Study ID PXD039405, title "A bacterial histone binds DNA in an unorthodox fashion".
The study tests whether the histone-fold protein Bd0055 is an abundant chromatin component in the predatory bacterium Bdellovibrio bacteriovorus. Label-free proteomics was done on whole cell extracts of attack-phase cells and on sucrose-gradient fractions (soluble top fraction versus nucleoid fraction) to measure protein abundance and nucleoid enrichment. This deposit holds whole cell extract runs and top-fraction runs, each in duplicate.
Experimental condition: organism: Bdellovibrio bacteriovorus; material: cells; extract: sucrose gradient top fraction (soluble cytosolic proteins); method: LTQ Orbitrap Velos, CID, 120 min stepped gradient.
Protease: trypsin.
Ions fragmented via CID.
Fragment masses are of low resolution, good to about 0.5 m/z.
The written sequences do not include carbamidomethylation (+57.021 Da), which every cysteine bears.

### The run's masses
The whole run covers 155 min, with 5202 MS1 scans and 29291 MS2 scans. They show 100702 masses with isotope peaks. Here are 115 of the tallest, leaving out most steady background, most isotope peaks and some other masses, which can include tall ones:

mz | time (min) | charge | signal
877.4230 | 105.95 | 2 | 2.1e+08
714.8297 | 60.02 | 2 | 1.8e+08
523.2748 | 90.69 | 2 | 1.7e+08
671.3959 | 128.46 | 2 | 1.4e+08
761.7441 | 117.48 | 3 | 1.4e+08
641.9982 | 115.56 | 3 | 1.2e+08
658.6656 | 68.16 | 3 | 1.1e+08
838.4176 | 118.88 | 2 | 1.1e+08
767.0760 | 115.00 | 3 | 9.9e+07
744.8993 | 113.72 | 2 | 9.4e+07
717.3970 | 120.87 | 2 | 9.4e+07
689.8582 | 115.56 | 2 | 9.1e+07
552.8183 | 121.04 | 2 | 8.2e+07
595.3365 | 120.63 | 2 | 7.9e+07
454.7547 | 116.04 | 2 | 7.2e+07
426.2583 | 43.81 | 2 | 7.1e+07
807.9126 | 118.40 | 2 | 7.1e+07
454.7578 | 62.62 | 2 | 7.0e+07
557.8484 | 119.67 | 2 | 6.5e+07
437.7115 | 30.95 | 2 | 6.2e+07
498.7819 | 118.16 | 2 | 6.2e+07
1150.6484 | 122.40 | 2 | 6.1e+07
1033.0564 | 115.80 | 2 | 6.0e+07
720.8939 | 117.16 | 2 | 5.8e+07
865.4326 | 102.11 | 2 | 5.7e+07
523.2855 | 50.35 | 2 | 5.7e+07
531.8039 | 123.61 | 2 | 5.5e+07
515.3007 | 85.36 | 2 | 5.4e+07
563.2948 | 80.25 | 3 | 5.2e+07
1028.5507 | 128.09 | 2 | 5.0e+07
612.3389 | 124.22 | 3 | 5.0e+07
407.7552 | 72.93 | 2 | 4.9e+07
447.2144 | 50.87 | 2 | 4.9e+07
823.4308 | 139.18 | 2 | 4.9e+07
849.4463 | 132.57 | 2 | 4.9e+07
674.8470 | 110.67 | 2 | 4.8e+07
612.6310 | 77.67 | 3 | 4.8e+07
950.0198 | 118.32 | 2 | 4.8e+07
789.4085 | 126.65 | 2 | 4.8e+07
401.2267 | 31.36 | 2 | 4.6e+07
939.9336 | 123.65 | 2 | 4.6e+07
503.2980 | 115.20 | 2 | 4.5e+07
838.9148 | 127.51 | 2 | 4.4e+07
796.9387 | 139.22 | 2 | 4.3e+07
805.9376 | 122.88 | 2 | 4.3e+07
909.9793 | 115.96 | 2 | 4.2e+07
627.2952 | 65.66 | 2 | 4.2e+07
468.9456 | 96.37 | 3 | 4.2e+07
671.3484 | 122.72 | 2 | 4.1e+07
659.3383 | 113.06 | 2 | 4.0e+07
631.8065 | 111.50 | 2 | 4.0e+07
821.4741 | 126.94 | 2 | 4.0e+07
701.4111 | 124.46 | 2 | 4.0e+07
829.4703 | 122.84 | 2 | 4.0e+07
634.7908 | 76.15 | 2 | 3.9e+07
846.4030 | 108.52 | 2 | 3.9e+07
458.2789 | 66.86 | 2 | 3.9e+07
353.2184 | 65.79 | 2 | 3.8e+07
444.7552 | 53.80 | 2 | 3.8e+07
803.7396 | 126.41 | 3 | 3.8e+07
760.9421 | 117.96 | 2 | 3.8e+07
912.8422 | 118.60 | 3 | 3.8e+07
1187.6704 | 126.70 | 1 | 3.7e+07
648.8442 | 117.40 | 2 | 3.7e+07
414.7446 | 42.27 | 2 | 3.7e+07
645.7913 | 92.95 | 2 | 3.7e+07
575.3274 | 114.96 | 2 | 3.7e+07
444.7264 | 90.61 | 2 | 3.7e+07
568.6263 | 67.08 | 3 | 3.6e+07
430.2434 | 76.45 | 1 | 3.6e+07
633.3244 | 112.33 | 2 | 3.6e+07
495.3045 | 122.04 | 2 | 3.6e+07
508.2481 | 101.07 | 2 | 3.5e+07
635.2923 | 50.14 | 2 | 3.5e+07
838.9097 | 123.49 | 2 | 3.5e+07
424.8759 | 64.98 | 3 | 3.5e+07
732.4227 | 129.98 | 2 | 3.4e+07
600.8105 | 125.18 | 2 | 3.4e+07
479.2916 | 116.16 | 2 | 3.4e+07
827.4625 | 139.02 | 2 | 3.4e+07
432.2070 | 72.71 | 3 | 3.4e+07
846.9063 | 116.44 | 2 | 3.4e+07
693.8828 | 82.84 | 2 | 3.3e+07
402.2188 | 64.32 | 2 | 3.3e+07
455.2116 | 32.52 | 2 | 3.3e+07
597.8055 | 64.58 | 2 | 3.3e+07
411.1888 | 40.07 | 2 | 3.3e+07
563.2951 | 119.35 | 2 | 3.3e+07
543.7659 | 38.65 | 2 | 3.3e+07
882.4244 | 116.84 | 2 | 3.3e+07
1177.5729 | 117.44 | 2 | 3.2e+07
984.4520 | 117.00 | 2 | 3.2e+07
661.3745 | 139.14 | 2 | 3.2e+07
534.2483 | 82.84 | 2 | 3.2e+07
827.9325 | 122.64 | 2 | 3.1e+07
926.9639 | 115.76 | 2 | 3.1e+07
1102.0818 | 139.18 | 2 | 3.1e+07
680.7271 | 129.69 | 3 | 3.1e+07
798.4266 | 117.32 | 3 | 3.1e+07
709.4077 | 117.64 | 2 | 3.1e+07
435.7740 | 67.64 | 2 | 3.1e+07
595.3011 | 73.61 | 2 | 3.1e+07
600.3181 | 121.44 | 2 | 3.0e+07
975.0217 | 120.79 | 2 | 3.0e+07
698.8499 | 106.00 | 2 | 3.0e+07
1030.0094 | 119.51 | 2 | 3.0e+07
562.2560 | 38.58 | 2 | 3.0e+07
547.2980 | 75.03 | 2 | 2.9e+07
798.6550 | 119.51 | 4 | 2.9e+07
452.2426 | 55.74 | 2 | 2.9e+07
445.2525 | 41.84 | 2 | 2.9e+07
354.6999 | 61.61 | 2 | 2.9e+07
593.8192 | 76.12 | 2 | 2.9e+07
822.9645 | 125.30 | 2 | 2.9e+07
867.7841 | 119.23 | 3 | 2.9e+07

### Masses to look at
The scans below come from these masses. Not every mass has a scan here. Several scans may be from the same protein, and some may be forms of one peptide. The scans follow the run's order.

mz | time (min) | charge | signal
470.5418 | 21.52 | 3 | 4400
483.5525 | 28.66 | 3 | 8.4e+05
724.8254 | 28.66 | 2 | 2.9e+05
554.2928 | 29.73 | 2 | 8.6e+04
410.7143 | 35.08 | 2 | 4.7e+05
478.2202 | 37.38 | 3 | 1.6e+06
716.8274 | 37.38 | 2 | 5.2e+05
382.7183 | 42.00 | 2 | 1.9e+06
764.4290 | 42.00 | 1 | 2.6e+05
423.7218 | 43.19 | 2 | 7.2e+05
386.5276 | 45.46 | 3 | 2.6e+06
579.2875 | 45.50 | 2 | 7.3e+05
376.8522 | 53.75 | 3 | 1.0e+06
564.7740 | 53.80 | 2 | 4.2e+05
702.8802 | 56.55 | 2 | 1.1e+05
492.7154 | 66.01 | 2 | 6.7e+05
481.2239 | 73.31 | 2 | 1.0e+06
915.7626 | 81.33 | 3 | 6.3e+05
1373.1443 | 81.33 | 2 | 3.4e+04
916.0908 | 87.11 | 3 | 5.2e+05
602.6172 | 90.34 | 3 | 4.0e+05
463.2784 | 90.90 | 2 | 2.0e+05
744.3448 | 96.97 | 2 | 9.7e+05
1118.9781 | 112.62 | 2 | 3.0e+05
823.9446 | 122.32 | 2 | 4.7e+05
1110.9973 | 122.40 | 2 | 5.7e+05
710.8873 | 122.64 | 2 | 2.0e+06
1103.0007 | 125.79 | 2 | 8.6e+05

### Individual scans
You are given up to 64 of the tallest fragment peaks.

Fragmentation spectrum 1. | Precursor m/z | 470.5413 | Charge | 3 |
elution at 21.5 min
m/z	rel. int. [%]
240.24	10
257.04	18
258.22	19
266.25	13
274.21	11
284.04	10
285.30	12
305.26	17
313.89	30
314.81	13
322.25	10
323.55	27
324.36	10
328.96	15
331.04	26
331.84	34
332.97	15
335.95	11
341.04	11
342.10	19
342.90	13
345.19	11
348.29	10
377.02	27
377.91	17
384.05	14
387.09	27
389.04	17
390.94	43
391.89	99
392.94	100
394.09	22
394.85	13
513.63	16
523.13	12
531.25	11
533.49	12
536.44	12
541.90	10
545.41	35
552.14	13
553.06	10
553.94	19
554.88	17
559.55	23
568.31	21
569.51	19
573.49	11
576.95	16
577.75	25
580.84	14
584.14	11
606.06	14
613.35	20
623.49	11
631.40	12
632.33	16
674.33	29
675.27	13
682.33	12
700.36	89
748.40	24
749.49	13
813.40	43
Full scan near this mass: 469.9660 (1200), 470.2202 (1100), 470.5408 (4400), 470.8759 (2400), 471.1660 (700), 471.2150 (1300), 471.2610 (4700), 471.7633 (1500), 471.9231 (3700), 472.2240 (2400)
Matches: unassigned

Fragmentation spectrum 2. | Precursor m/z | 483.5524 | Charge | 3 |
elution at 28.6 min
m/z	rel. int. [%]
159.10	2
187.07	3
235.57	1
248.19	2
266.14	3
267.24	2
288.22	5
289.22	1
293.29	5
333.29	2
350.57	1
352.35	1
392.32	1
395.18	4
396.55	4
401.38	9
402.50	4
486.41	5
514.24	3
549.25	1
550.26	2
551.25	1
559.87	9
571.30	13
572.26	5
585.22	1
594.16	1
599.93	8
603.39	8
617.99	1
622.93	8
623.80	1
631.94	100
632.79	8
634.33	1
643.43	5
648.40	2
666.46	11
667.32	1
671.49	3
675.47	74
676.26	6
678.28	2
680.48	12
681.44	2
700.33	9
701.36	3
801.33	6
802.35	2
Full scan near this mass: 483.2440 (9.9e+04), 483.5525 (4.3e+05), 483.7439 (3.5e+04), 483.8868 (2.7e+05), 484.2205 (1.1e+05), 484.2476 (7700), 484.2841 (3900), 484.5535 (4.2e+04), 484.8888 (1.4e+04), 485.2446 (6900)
Matches:
1. VSGSM[Oxidation]AVTDDHSAR | almost certain
From: Lipopolysaccharide biosynthesis protein (rffA, Q6MLY2)
Ions assigned:
b2 187.07
y5 2+ 293.29
y3 333.29
y7 2+ 401.38
y9 2+ 486.41
y10 2+ 559.87
y11 2+ 603.39
y12 2+ 631.94
b7 648.40
y13-H2O 2+ 666.46
y13 2+ 675.47
y6 700.33
y6 isotope 701.36
y7 801.33
y7 isotope 802.35

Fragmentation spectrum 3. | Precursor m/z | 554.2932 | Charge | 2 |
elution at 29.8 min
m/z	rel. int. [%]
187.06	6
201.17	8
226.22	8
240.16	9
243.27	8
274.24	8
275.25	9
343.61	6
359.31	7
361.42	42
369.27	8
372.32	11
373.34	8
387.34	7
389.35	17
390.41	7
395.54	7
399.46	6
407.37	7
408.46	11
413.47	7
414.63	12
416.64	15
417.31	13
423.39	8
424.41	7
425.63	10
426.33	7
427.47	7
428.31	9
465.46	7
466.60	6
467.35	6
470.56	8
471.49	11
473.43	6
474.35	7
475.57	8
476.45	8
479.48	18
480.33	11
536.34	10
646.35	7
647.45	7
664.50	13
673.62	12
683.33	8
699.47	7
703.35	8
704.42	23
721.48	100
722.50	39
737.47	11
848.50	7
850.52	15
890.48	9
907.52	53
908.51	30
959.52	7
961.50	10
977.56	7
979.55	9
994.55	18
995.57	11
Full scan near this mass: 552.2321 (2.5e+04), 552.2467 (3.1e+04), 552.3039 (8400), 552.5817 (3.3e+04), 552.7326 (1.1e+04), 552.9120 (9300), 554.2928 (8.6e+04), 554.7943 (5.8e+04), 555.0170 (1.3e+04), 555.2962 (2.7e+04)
Matches:
1. LSGEGQFNKK | almost certain
From: Lipopolysaccharide biosynthesis protein (rffA, Q6MLY2)
Ions assigned:
b2 201.17
b3-H2O 240.16
y2 275.25
a4 359.31
y6 2+ 361.42
b4-H2O 369.27
y3-NH3 372.32
b4 387.34
y3 389.35
y4 536.34
y5-NH3 647.45
y5 664.50
y6-NH3 704.42
y6 721.48
y6 isotope 722.50
y7 850.52
y8-NH3 890.48
y8 907.52
y8 isotope 908.51
b9 961.50
y9-NH3 977.56
y9 994.55
y9 isotope 995.57

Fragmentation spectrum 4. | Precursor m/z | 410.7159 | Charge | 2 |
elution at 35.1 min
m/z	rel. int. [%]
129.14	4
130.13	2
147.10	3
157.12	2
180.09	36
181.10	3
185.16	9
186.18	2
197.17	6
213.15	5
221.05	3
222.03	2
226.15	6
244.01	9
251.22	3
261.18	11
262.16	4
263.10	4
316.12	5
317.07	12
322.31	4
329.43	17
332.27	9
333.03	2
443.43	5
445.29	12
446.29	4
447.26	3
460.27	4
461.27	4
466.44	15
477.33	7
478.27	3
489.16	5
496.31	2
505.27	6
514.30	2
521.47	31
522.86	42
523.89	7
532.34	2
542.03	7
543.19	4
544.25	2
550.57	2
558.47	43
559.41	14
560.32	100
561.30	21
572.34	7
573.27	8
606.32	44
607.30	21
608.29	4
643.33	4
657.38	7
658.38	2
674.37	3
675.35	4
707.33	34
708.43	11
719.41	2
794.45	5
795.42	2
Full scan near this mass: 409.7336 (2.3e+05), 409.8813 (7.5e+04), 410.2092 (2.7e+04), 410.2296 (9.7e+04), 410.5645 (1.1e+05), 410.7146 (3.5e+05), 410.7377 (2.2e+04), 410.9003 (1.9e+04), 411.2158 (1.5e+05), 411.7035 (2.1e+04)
Matches:
1. IM[Oxidation]DLANK | almost certain
From: Lipopolysaccharide biosynthesis protein (rffA, Q6MLY2)
Ions assigned:
y1-H2O 129.14
y1 147.10
y2 or b2 261.18
y3 332.27
y4 445.29
y4 isotope 446.29
b4 489.16
a5 532.34
y5 560.32
y5 isotope 561.30
b6-NH3 657.38
b6-NH3 isotope 658.38
b6 674.37
y6 707.33
y6 isotope 708.43

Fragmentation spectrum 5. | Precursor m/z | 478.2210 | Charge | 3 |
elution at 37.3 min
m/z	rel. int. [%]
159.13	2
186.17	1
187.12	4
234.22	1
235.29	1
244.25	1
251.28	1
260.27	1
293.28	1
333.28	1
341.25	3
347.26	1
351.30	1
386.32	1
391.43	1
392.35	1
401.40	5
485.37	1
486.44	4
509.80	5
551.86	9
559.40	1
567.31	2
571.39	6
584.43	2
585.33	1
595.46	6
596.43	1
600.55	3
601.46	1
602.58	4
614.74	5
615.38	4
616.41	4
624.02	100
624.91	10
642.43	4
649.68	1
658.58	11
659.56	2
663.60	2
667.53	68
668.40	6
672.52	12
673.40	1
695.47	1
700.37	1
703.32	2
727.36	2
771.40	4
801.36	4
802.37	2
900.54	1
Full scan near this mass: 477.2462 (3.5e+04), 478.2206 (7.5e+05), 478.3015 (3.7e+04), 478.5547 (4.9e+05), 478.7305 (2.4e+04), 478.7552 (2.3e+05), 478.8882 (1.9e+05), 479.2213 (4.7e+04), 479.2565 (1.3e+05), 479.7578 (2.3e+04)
Compared with scan 2, this peptide measures about 15.99 Da lighter. Recurring here: that scan's b2, y7, y7 2+ and y9 2+. Moved by the same mass, divided by the ion's charge: scan 2's y10 2+ to 551.86, y11 2+ to 595.46, y12 2+ to 624.02, y13 2+ to 667.53.
Matches:
1. VSGSMAVTDDHSAR | almost certain
From: Lipopolysaccharide biosynthesis protein (rffA, Q6MLY2)
Ions assigned:
b2 187.12
y7 2+ 401.40
y9 2+ 486.44
y10 2+ 551.86
y11 2+ 595.46
y12-H2O 2+ 614.74
y12 2+ 624.02
y13-H2O 2+ 658.58
y13 2+ 667.53
y7 801.36
y7 isotope 802.37

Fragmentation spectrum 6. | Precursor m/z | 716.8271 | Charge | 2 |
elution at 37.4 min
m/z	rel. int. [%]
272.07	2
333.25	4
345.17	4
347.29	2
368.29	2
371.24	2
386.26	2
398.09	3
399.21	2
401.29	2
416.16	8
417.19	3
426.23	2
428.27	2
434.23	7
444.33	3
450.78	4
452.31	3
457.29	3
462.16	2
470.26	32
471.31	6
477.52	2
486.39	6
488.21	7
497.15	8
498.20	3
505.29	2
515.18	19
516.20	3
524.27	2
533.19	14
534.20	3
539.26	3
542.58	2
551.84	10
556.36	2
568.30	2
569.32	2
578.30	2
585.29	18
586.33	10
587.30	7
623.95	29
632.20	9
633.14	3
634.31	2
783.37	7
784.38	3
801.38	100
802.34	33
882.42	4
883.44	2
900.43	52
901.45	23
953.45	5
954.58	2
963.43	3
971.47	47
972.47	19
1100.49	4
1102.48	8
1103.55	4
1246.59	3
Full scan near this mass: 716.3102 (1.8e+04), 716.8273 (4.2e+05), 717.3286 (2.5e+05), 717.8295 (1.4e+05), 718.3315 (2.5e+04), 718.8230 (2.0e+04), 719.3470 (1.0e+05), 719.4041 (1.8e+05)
The same neutral mass as scan 5, in a different charge state and at about the same time. Recurring here: that scan's y7, y7 2+, y9 2+, y10 2+ and y12 2+.
Matches:
1. VSGSMAVTDDHSAR | almost certain
From: Lipopolysaccharide biosynthesis protein (rffA, Q6MLY2)
Ions assigned:
y3 333.25
y7 2+ 401.29
a5 434.23
b5-H2O 444.33
y8 2+ 450.78
y4-H2O 452.31
b5 462.16
y4 470.26
y4 isotope 471.31
y9 2+ 486.39
a6 505.29
b6-H2O 515.18
b6 533.19
b6 isotope 534.20
y10 2+ 551.84
y5-NH3 568.30
y5 585.29
y12 2+ 623.95
b7 632.20
b7 isotope 633.14
y7-H2O 783.37
y7 801.38
y7 isotope 802.34
y8-H2O 882.42
y8 900.43
y8 isotope 901.45
y9-H2O 953.45
y9-H2O isotope 954.58
b10 963.43
y9 971.47
y9 isotope 972.47
b11 1100.49
y10 1102.48
y10 isotope 1103.55
y12 1246.59

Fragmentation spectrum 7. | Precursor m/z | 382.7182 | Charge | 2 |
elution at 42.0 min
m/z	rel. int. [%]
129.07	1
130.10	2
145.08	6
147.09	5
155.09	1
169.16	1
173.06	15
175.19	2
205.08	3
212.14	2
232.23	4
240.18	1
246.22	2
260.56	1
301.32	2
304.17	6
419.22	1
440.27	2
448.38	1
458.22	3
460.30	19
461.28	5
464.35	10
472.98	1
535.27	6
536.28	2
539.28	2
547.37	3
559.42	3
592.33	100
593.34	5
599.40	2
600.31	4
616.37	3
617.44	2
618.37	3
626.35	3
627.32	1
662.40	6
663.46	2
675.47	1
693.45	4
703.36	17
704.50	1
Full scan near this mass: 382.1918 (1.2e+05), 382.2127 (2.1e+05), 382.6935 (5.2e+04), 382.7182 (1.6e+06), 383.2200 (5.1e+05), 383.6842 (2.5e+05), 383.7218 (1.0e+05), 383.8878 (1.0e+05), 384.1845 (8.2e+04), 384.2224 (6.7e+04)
Matches:
1. ATGAFAVK | almost certain
From: Fumarylacetoacetate hydrolase family protein (Bd0294, Q6MR07)
Ions assigned:
y1-NH3 130.10
a2 145.08
y1 147.09
b2 173.06
b3-H2O 212.14
y4 464.35
y5 535.27
y5 isotope 536.28
y6 592.33
y6 isotope 593.34
b7-H2O 600.31
b7 618.37
y7 693.45

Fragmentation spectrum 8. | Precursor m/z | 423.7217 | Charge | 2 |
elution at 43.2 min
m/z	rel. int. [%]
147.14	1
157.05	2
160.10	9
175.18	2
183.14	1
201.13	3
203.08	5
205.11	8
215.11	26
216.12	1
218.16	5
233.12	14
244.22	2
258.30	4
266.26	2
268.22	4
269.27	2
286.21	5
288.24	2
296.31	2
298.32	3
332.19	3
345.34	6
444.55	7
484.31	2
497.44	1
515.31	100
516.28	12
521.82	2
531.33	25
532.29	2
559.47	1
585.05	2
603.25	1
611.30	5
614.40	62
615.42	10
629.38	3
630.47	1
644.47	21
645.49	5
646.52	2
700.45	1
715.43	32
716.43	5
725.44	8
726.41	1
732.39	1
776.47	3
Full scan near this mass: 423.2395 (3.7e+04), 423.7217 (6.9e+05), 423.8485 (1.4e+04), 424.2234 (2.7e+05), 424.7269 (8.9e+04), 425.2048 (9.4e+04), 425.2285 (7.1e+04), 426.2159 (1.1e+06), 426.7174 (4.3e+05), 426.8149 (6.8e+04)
Matches:
1. MTVPAEAK | almost certain
From: Lipopolysaccharide biosynthesis protein (rffA, Q6MLY2)
Ions assigned:
y1 147.14
y2-NH3 201.13
a2 205.11
b2-H2O 215.11
y2 218.16
b2 233.12
y5 2+ 258.30
b3 332.19
y5 515.31
y5 isotope 516.28
b6-H2O 611.30
y6 614.40
y6 isotope 615.42
b6 629.38
b6 isotope 630.47
y7 715.43
y7 isotope 716.43

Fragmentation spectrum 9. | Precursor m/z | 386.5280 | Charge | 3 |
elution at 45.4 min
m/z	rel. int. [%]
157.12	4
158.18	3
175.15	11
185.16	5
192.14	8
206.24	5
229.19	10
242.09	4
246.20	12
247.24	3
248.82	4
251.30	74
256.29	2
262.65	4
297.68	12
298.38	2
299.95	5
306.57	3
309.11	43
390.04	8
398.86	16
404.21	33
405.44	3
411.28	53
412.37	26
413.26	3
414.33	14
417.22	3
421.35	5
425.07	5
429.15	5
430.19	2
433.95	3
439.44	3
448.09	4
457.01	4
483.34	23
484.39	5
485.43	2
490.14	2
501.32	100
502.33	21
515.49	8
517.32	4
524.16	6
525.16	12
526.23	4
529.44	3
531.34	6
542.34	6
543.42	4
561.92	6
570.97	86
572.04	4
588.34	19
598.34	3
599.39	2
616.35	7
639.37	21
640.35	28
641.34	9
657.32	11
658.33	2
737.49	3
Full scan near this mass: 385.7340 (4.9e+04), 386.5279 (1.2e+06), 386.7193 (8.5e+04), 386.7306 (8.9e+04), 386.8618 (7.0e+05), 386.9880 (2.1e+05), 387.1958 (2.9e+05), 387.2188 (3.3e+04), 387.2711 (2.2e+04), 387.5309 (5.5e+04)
Matches:
1. QYHIDPSAAR | almost certain
From: DNA binding HTH domain-containing protein (Bd1238, Q6MNL0)
Ions assigned:
y1-H2O 157.12
y1 175.15
y2-NH3 229.19
y2 246.20
y5 2+ 251.30
y6 2+ 309.11
y4 404.21
b3-H2O 411.28
b7 2+ 421.35
b3 429.15
b9-H2O 2+ or y5-H2O 483.34
y5 501.32
y5 isotope 502.33
b4 542.34
y6 616.35
b5 657.32
b5 isotope 658.33

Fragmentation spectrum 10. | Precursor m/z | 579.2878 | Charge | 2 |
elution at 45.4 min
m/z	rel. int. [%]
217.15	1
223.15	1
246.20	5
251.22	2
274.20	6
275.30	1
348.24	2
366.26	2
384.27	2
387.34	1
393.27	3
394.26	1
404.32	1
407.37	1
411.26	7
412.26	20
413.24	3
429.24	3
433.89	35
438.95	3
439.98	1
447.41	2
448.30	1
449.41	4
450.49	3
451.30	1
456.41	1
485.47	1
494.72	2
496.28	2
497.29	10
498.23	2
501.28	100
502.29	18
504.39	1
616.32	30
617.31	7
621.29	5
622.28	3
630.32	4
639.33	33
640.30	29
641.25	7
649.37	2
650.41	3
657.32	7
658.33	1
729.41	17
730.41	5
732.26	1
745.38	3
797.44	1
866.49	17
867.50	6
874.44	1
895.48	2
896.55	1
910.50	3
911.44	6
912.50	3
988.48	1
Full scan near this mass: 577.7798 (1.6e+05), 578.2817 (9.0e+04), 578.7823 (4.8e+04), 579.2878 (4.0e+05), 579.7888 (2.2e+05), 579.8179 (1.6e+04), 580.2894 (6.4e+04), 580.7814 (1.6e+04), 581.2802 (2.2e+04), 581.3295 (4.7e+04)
The same neutral mass as scan 9, in a different charge state and at about the same time. The peaks in common include that scan's b3, b5, y2, y5 and y6.
Matches:
1. QYHIDPSAAR | almost certain
From: DNA binding HTH domain-containing protein (Bd1238, Q6MNL0)
Ions assigned:
y2 246.20
b2-H2O 274.20
b3-H2O 411.26
b3-NH3 412.26
b3-NH3 isotope 413.24
b3 429.24
y8 2+ 433.89
y5 501.28
y5 isotope 502.29
y6 616.32
y6 isotope 617.31
b5-H2O 639.33
b5 657.32
b5 isotope 658.33
y7 729.41
y7 isotope 730.41
y8 866.49
y8 isotope 867.50
b8-NH3 895.48
b8-NH3 isotope 896.55

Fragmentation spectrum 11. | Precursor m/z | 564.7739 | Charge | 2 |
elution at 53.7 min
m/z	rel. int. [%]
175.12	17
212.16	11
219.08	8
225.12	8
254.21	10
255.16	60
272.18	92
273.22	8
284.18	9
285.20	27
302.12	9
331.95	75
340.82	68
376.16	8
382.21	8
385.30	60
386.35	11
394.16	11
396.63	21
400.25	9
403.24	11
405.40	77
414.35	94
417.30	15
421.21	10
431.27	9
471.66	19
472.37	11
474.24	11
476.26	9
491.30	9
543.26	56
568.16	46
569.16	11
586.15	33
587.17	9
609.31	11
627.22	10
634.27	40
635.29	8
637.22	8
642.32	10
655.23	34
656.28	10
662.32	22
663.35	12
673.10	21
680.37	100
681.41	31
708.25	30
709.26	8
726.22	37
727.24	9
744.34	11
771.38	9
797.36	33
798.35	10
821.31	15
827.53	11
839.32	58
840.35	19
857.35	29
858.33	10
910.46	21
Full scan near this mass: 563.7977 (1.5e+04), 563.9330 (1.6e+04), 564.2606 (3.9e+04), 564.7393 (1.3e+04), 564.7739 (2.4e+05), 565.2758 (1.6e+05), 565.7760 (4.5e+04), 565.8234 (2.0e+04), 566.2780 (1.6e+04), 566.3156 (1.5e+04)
Matches:
1. EGDFHSALPR | almost certain
From: Fumarylacetoacetate hydrolase family protein (Bd0294, Q6MR07)
Ions assigned:
y1 175.12
y2-H2O 254.21
y2 272.18
b3 302.12
y6 2+ 340.82
y3 385.30
y3 isotope 386.35
y7 2+ 414.35
a4 421.21
y5 543.26
b5-H2O 568.16
b5-H2O isotope 569.16
b5 586.15
b5 isotope 587.17
b6-H2O 655.23
b6-H2O isotope 656.28
y6-H2O 662.32
y6 680.37
y6 isotope 681.41
b7-H2O 726.22
b7-H2O isotope 727.24
b7 744.34
y7 827.53
b8-H2O 839.32
b8-H2O isotope 840.35
b8 857.35
b8 isotope 858.33

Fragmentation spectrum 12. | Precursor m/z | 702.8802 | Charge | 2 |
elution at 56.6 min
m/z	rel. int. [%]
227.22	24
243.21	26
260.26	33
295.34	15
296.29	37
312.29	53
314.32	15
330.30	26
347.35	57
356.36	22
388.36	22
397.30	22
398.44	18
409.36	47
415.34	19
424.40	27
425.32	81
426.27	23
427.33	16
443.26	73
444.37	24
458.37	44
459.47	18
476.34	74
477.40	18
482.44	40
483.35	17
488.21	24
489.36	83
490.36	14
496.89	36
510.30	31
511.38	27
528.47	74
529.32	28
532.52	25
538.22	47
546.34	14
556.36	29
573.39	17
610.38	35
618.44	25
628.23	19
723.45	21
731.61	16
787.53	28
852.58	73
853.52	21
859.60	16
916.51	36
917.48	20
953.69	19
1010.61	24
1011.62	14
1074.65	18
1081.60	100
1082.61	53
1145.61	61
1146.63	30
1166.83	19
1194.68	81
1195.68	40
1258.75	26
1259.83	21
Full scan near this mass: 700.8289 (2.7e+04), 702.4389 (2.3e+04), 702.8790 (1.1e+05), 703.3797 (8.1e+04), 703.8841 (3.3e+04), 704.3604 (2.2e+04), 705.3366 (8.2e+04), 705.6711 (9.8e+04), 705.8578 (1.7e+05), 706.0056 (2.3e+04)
Matches:
1. RM[Oxidation]IEQIETGAIK | almost certain
From: Fumarylacetoacetate hydrolase family protein (Bd0294, Q6MR07)
Ions assigned:
y2-NH3 243.21
y2 260.26
y3-NH3 314.32
y4 388.36
y5 489.36
y5 isotope 490.36
b4 546.34
y6 618.44
y7 731.61
b6 787.53
y8 859.60
b7 916.51
b7 isotope 917.48
b9 1074.65
b10 1145.61
b10 isotope 1146.63
b11 1258.75
b11 isotope 1259.83

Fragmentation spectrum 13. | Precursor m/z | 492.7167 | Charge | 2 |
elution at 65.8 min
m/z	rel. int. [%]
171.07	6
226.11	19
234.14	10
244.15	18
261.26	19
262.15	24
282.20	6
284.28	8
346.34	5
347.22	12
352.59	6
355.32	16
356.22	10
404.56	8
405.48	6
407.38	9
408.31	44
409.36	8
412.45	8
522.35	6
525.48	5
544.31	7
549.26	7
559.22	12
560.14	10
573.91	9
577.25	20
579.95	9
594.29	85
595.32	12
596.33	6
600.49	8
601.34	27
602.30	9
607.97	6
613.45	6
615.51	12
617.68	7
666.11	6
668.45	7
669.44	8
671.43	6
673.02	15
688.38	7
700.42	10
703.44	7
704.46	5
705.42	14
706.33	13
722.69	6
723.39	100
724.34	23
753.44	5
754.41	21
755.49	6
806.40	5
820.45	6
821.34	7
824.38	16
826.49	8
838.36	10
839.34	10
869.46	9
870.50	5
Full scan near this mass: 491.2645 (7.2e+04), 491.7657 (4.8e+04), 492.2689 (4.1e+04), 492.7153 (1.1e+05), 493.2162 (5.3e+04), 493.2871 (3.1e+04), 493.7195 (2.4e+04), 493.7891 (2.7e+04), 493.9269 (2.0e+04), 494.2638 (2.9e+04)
Matches:
1. CTEWFNK | almost certain
From: Lipopolysaccharide biosynthesis protein (rffA, Q6MLY2)
Ions assigned:
a2 234.14
b2-H2O or y2-NH3 244.15
y2 261.26
b2 262.15
y3 408.31
y3 isotope 409.36
a4 549.26
b4-H2O 559.22
b4 577.25
y4 594.29
y4 isotope 595.32
y5-H2O 705.42
y5 723.39
y6-H2O 806.40
b6-H2O 820.45
b6-NH3 821.34
y6 824.38
b6 838.36

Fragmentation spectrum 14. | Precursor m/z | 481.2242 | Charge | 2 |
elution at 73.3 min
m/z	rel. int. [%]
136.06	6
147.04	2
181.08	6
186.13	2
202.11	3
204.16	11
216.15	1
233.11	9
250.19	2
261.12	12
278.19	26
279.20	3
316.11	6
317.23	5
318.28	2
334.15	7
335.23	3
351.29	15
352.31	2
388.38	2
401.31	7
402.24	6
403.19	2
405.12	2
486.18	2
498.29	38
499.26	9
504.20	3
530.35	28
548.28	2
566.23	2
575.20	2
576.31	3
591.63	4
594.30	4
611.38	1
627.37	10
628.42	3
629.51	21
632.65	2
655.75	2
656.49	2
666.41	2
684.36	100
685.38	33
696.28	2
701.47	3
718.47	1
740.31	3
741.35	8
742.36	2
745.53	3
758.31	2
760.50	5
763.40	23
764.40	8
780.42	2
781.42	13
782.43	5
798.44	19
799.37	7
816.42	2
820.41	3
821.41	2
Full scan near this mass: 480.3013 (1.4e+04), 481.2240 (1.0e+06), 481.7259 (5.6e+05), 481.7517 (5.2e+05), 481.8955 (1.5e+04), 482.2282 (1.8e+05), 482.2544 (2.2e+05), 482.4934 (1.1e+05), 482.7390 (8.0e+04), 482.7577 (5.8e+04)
Matches:
1. YNGEFFGK | almost certain
From: Fumarylacetoacetate hydrolase family protein (Bd0294, Q6MR07)
Ions assigned:
y1 147.04
y2 204.16
a2 250.19
b2-NH3 261.12
b2 278.19
b3 335.23
y3 351.29
y3 isotope 352.31
y4 498.29
y4 isotope 499.26
b5-NH3 594.30
y5 627.37
y5 isotope 628.42
y6 684.36
y6 isotope 685.38
b6-H2O 740.31
b6-NH3 741.35
b6-NH3 isotope 742.36
y7-NH3 781.42
y7-NH3 isotope 782.43
y7 798.44
y7 isotope 799.37

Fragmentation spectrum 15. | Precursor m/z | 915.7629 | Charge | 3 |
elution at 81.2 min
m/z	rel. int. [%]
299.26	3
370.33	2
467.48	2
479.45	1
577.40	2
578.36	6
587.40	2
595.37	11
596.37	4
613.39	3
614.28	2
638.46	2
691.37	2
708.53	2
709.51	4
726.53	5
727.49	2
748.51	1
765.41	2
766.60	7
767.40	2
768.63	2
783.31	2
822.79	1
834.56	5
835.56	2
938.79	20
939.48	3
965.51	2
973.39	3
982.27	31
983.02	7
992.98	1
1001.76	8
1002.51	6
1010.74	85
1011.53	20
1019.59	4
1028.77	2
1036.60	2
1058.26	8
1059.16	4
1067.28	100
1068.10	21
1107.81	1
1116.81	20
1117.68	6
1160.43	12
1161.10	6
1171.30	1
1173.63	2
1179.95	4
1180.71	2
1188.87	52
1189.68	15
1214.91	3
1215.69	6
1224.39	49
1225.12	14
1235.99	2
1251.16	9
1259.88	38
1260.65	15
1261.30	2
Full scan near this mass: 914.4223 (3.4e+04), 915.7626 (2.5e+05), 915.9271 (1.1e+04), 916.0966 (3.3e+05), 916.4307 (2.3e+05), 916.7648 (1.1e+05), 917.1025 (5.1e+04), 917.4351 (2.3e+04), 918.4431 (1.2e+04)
Matches:
1. NLAAGSVIGSGTVSNEDHANGSSCLAEK | almost certain
From: Fumarylacetoacetate hydrolase family protein (Bd0294, Q6MR07)
Ions assigned:
b3 299.26
y11 2+ 587.40
b7-H2O 595.37
b7 613.39
b7 isotope 614.28
b8-H2O 708.53
b8 726.53
b8 isotope 727.49
y18 2+ or b20-H2O 2+ 938.79
y9 965.51
y19 2+ 982.27
y20 2+ 1010.74
y10 1036.60
y21-H2O 2+ 1058.26
y21 2+ 1067.28
y22 2+ 1116.81
y23 2+ 1160.43
y24 2+ 1188.87
y25 2+ 1224.39
y26 2+ 1259.88

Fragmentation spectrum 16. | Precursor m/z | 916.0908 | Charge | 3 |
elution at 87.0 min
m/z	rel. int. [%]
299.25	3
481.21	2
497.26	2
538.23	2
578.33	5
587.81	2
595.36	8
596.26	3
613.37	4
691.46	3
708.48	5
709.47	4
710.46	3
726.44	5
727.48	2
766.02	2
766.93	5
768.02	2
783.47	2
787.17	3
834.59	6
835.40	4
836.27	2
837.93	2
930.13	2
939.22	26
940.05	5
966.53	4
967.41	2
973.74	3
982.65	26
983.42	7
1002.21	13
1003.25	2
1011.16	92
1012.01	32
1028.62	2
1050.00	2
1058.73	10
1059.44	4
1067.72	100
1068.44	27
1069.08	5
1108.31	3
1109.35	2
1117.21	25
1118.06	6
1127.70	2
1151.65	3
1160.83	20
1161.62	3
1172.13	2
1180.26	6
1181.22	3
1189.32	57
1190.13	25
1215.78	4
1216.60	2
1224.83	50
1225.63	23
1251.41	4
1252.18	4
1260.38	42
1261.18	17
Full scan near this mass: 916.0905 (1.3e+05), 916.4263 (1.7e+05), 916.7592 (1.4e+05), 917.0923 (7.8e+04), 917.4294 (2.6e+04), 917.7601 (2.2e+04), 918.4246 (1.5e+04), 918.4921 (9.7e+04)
Against scan 15, the neutral mass is about 0.98 Da heavier. Shared peaks include that scan's y11 2+, y19 2+, y20 2+, y21 2+, y22 2+, y23 2+, y24 2+ and y25 2+.
Matches:
1. NLAAGSVIGSGTVSNEDHAN[Deamidated]GSSCLAEK | more likely than not
From: Fumarylacetoacetate hydrolase family protein (Bd0294, Q6MR07), if the peptide is right
Ions assigned:
b3 299.25
b6-NH3 497.26
y11 2+ 587.81
b7-H2O 595.36
b7 613.37
b8-H2O 708.48
b8 726.44
b8 isotope 727.48
y14 2+ 766.93
b9 783.47
y18 2+ 939.22
y9 966.53
y9 isotope 967.41
y19 2+ 982.65
y20-H2O 2+ 1002.21
y20 2+ 1011.16
b12 1028.62
y21-H2O 2+ 1058.73
y21 2+ 1067.72
y22 2+ 1117.21
b13 1127.70
y23 2+ 1160.83
y24 2+ 1189.32
y25 2+ 1224.83
y26 2+ 1260.38

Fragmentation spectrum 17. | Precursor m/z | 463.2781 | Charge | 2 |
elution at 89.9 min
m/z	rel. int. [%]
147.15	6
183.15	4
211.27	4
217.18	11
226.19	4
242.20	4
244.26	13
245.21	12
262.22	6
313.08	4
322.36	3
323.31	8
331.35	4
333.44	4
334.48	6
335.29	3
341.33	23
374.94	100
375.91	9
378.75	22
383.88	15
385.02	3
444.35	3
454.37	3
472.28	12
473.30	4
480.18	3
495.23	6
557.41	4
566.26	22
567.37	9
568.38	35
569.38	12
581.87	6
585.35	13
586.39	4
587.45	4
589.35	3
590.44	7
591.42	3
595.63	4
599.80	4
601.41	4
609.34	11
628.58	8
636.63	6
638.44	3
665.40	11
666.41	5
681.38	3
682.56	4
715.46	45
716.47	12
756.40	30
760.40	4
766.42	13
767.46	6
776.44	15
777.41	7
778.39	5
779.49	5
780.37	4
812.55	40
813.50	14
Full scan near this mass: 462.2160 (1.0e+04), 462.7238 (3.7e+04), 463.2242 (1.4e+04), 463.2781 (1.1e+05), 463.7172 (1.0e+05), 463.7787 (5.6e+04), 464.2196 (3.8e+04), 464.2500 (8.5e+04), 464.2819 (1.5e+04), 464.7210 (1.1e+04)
Matches:
1. IPFNLPPK | highly likely
2. IPFNIPPK | less likely
Leucine and isoleucine cannot be told apart here.
From: Lipopolysaccharide biosynthesis protein (rffA, Q6MLY2)
Ions assigned, taking the likeliest candidate:
y1 147.15
a2 183.15
b2 211.27
y2-H2O 226.19
y2 244.26
y3-H2O 323.31
y3 341.33
a4 444.35
b4 472.28
b4 isotope 473.30
a5 557.41
y5 568.38
y5 isotope 569.38
b5 585.35
b5 isotope 586.39
b6-NH3 665.40
b6-NH3 isotope 666.41
b6 682.56
y6 715.46
y6 isotope 716.47
b7 779.49
y7 812.55
y7 isotope 813.50

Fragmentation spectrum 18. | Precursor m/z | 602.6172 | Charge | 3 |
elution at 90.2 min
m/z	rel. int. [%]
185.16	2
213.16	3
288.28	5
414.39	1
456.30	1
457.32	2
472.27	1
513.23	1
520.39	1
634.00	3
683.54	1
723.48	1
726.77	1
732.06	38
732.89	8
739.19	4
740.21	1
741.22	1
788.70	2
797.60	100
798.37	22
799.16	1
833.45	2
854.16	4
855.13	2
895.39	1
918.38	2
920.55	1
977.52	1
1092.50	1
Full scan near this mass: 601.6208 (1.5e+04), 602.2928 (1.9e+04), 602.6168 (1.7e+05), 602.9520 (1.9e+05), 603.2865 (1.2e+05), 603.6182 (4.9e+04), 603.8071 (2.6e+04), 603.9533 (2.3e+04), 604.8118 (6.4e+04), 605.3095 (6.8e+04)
Matches:
1. VIMPVHYAGVGCEMDK | highly likely
From: Lipopolysaccharide biosynthesis protein (rffA, Q6MLY2)
Ions assigned:
a2 185.16
b2 213.16
y13 2+ 732.06
y6 739.19
y6 isotope 740.21
y14 2+ 797.60
y15 2+ 854.16
y8 895.39

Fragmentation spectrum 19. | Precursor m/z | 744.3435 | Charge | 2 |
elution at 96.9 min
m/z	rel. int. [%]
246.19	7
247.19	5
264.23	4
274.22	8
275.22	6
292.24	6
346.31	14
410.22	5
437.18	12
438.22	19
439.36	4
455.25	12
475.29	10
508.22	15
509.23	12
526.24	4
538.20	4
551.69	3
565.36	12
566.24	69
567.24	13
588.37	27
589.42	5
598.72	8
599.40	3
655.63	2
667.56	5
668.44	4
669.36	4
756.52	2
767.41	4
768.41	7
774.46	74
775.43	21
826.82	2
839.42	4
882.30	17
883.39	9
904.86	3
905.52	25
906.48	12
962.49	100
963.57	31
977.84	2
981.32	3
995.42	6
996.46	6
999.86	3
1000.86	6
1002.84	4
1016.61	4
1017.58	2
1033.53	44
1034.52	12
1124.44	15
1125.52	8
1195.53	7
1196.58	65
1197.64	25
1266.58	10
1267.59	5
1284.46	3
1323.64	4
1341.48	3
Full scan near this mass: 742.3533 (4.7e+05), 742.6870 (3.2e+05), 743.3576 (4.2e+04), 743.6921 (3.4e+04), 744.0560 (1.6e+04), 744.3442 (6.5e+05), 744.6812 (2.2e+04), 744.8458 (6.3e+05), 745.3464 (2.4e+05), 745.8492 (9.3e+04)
Matches:
1. QYYAGMADLEAAGK | almost certain
From: Lipopolysaccharide biosynthesis protein (rffA, Q6MLY2)
Ions assigned:
a2 264.23
b2-H2O 274.22
b2 292.24
y4 346.31
b3-H2O 437.18
b3-NH3 438.22
b3-NH3 isotope 439.36
b3 455.25
y5 475.29
b4-H2O 508.22
b4 526.24
b5-H2O 565.36
b5-NH3 566.24
b5-NH3 isotope 567.24
y6 588.37
y6 isotope 589.42
y8-H2O 756.52
b7-H2O 767.41
b7-NH3 768.41
y8 774.46
y8 isotope 775.43
b8-H2O 882.30
y9 905.52
y9 isotope 906.48
y10 962.49
y10 isotope 963.57
b9-H2O 995.42
y11 1033.53
y11 isotope 1034.52
b10-H2O 1124.44
b11-H2O 1195.53
y12 1196.58
y12 isotope 1197.64
b12-H2O 1266.58
b12 1284.46
b13-H2O 1323.64

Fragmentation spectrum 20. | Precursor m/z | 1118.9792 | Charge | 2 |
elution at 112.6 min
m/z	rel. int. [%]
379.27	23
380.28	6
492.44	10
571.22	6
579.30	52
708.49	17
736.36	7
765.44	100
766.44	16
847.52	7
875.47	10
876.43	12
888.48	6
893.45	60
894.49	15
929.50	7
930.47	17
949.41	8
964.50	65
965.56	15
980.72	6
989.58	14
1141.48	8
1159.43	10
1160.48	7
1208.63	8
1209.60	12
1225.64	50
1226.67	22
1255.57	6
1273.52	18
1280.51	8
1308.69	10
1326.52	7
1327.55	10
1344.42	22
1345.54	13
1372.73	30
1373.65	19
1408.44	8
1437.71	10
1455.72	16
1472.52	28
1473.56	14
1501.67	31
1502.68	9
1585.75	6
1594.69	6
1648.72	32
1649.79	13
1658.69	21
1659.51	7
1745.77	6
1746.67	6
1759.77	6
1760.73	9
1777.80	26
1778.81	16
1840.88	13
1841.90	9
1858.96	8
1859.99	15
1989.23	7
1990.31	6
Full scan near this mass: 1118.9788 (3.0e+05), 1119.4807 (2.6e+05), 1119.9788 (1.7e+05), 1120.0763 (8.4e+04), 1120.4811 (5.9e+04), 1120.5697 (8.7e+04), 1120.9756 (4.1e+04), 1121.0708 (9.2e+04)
Matches:
1. SGDTVEM[Oxidation]EM[Oxidation]FNAQGESIFGR | almost certain
From: Fumarylacetoacetate hydrolase family protein (Bd0294, Q6MR07)
Ions assigned:
y3 379.27
y3 isotope 380.28
y4 492.44
b6-H2O 571.22
y5 579.30
y6 708.49
b7 736.36
y7 765.44
y7 isotope 766.44
b8-H2O 847.52
y8-H2O 875.47
y8-NH3 876.43
y8 893.45
y8 isotope 894.49
y9 964.50
y9 isotope 965.56
y17-H2O 2+ 980.72
y17 2+ 989.58
b10-H2O 1141.48
b10 1159.43
b10 isotope 1160.48
y11-NH3 1208.63
y11 1225.64
y11 isotope 1226.67
b11-H2O 1255.57
b11 1273.52
b12-H2O 1326.52
b12-NH3 1327.55
b12 1344.42
b12 isotope 1345.54
y12 1372.73
y12 isotope 1373.65
b13 1472.52
b13 isotope 1473.56
y13 1501.67
y13 isotope 1502.68
y14 1648.72
y14 isotope 1649.79
b15 1658.69
b15 isotope 1659.51
b16 1745.77
b16 isotope 1746.67
y15-H2O 1759.77
y15-NH3 1760.73
y15 1777.80
y15 isotope 1778.81
b17-H2O 1840.88
b17-H2O isotope 1841.90

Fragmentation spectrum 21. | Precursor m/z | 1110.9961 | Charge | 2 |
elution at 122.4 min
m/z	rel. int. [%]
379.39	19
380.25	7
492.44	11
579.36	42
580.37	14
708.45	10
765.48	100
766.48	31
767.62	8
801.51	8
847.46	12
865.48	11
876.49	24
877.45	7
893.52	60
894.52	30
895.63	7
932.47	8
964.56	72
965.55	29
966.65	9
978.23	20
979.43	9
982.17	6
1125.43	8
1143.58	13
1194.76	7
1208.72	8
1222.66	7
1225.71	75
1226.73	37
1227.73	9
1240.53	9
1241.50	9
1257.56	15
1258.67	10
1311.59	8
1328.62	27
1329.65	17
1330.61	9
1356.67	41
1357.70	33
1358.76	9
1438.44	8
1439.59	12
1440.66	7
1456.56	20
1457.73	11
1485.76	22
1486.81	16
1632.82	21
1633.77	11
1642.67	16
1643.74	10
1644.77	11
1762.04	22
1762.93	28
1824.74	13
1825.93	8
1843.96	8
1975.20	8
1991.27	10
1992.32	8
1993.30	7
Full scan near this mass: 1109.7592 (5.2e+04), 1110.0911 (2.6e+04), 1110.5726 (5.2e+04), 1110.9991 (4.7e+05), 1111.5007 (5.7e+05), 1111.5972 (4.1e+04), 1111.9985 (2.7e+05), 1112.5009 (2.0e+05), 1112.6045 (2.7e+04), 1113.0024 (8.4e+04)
Matches:
1. SGDTVEM[Oxidation]EMFNAKGESIFGR | almost certain
From: a variant or close relative of Fumarylacetoacetate hydrolase family protein (Bd0294, Q6MR07)
Ions assigned:
y3 379.39
y3 isotope 380.25
y4 492.44
y5 579.36
y5 isotope 580.37
y6 708.45
y7 765.48
y7 isotope 766.48
b8-H2O 847.46
b8 865.48
y8-NH3 876.49
y8-NH3 isotope 877.45
y8 893.52
y8 isotope 894.52
y9 964.56
y9 isotope 965.55
b10-H2O 1125.43
b10 1143.58
y11-NH3 1208.72
y11 1225.71
y11 isotope 1226.73
b11-NH3 1240.53
b11-NH3 isotope 1241.50
b11 1257.56
b11 isotope 1258.67
b12-NH3 1311.59
b12 1328.62
b12 isotope 1329.65
y12 1356.67
y12 isotope 1357.70
b13-NH3 1439.59
b13-NH3 isotope 1440.66
b13 1456.56
b13 isotope 1457.73
y13 1485.76
y13 isotope 1486.81
y14 1632.82
y14 isotope 1633.77
b15 1642.67
b15 isotope 1643.74
y15 1762.04
y15 isotope 1762.93
b17-H2O 1824.74
b17-H2O isotope 1825.93
y16-NH3 1843.96

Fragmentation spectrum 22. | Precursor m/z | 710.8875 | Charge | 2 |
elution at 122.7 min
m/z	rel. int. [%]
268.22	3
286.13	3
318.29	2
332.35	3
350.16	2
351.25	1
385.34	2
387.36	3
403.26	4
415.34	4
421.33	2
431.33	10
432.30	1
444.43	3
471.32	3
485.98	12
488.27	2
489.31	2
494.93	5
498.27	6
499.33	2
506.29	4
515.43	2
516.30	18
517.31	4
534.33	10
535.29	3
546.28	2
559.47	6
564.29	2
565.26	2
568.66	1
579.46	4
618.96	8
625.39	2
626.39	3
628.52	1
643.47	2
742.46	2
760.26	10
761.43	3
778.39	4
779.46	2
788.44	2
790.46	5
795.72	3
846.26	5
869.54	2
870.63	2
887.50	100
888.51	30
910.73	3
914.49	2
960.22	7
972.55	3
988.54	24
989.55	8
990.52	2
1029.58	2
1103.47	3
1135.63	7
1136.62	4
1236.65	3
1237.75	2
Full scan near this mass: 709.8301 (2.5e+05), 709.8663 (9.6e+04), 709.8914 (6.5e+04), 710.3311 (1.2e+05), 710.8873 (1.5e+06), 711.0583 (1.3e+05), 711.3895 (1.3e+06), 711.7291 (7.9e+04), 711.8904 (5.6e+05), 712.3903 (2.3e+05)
Matches: no reliable match

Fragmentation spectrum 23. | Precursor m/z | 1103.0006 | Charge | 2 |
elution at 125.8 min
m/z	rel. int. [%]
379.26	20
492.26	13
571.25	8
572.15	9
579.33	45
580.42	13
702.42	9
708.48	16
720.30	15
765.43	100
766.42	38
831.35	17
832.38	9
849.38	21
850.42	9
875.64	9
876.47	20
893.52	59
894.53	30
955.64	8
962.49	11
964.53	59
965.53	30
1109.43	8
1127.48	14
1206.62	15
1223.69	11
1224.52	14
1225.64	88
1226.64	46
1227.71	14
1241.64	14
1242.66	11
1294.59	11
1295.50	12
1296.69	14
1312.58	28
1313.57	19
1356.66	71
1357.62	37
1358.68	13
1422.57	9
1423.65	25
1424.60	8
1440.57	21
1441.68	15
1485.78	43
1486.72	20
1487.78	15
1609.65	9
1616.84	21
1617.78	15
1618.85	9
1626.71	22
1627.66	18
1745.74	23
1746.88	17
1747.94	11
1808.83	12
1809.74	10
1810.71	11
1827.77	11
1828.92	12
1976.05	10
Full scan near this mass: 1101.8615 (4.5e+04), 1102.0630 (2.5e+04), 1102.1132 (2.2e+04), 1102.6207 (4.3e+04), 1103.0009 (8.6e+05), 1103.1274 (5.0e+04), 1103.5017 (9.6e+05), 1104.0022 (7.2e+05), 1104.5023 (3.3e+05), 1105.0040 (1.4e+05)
Relative to scan 21, the neutral mass is about 15.99 Da lighter. Shared peaks include that scan's y5, y6, y7, y8, y9, y11, y12 and y13. Moved by the same mass: that scan's b8 to 849.38, b10 to 1127.48, b11 to 1241.64, b12 to 1312.58, b13 to 1440.57.
Matches:
1. SGDTVEMEMFNAKGESIFGR | almost certain
From: a variant or close relative of Fumarylacetoacetate hydrolase family protein (Bd0294, Q6MR07)
Ions assigned:
y3 379.26
y4 492.26
b6-H2O 571.25
y5 579.33
y5 isotope 580.42
b7-H2O 702.42
y6 708.48
b7 720.30
y7 765.43
y7 isotope 766.42
b8-H2O 831.35
b8-H2O isotope 832.38
b8 849.38
b8 isotope 850.42
y8-NH3 876.47
y8 893.52
y8 isotope 894.53
b9-H2O 962.49
y9 964.53
y9 isotope 965.53
b10-H2O 1109.43
b10 1127.48
b11-NH3 1224.52
y11 1225.64
y11 isotope 1226.64
b11 1241.64
b11 isotope 1242.66
b12-H2O 1294.59
b12-NH3 1295.50
b12 1312.58
b12 isotope 1313.57
y12 1356.66
y12 isotope 1357.62
b13-H2O 1422.57
b13-NH3 1423.65
b13-NH3 isotope 1424.60
b13 1440.57
b13 isotope 1441.68
y13 1485.78
y13 isotope 1486.72
b15-NH3 1609.65
y14 1616.84
y14 isotope 1617.78
b15 1626.71
b15 isotope 1627.66
y15 1745.74
y15 isotope 1746.88
b17-H2O 1808.83
b17-H2O isotope 1809.74

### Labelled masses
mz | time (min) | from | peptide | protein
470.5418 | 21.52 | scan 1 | not assigned | -
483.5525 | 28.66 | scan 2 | VSGSM[Oxidation]AVTDDHSAR | rffA
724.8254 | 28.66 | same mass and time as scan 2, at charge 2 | VSGSM[Oxidation]AVTDDHSAR | rffA
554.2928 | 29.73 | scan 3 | LSGEGQFNKK | rffA
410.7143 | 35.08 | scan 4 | IM[Oxidation]DLANK | rffA
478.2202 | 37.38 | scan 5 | VSGSMAVTDDHSAR | rffA
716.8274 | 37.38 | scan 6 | VSGSMAVTDDHSAR | rffA
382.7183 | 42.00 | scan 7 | ATGAFAVK | Fumarylacetoacetate hydrolase family protein (Q6MR07)
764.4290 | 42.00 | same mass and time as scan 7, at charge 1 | ATGAFAVK | Fumarylacetoacetate hydrolase family protein (Q6MR07)
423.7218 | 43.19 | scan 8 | MTVPAEAK | rffA
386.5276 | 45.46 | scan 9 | QYHIDPSAAR | DNA binding HTH domain-containing protein (Q6MNL0)
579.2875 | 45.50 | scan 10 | QYHIDPSAAR | DNA binding HTH domain-containing protein (Q6MNL0)
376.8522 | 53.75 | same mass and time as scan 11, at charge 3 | EGDFHSALPR | Fumarylacetoacetate hydrolase family protein (Q6MR07)
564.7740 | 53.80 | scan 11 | EGDFHSALPR | Fumarylacetoacetate hydrolase family protein (Q6MR07)
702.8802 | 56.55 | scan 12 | RM[Oxidation]IEQIETGAIK | Fumarylacetoacetate hydrolase family protein (Q6MR07)
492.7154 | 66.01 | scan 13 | CTEWFNK | rffA
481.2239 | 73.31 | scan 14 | YNGEFFGK | Fumarylacetoacetate hydrolase family protein (Q6MR07)
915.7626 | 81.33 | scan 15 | NLAAGSVIGSGTVSNEDHANGSSCLAEK | Fumarylacetoacetate hydrolase family protein (Q6MR07)
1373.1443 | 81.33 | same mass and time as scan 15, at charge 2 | NLAAGSVIGSGTVSNEDHANGSSCLAEK | Fumarylacetoacetate hydrolase family protein (Q6MR07)
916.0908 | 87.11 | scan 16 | NLAAGSVIGSGTVSNEDHAN[Deamidated]GSSCLAEK (uncertain) | Fumarylacetoacetate hydrolase family protein (Q6MR07), if the peptide is right
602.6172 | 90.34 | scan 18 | VIMPVHYAGVGCEMDK | rffA
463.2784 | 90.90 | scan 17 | IPFNLPPK | rffA
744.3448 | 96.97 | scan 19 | QYYAGMADLEAAGK | rffA
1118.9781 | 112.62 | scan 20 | SGDTVEM[Oxidation]EM[Oxidation]FNAQGESIFGR | Fumarylacetoacetate hydrolase family protein (Q6MR07)
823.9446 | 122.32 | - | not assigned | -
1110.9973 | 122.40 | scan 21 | SGDTVEM[Oxidation]EMFNAKGESIFGR | a variant or close relative of Fumarylacetoacetate hydrolase family protein (Q6MR07)
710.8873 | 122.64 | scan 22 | not assigned | -
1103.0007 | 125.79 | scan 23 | SGDTVEMEMFNAKGESIFGR | a variant or close relative of Fumarylacetoacetate hydrolase family protein (Q6MR07)

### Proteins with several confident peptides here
- Scans 2, 3, 4, 5, 6, 8, 13, 17, 18 and 19: 8 peptides of Lipopolysaccharide biosynthesis protein (rffA, Q6MLY2). These scans cover residues 3-10, 27-43, 123-145, 263-276, 280-287 and 336-349 of its 378 residues.
- Scans 7, 11, 12, 14, 15, 20, 21 and 23: 7 peptides of Fumarylacetoacetate hydrolase family protein (Bd0294, Q6MR07) or of its close relatives. Scan 16 may belong here too.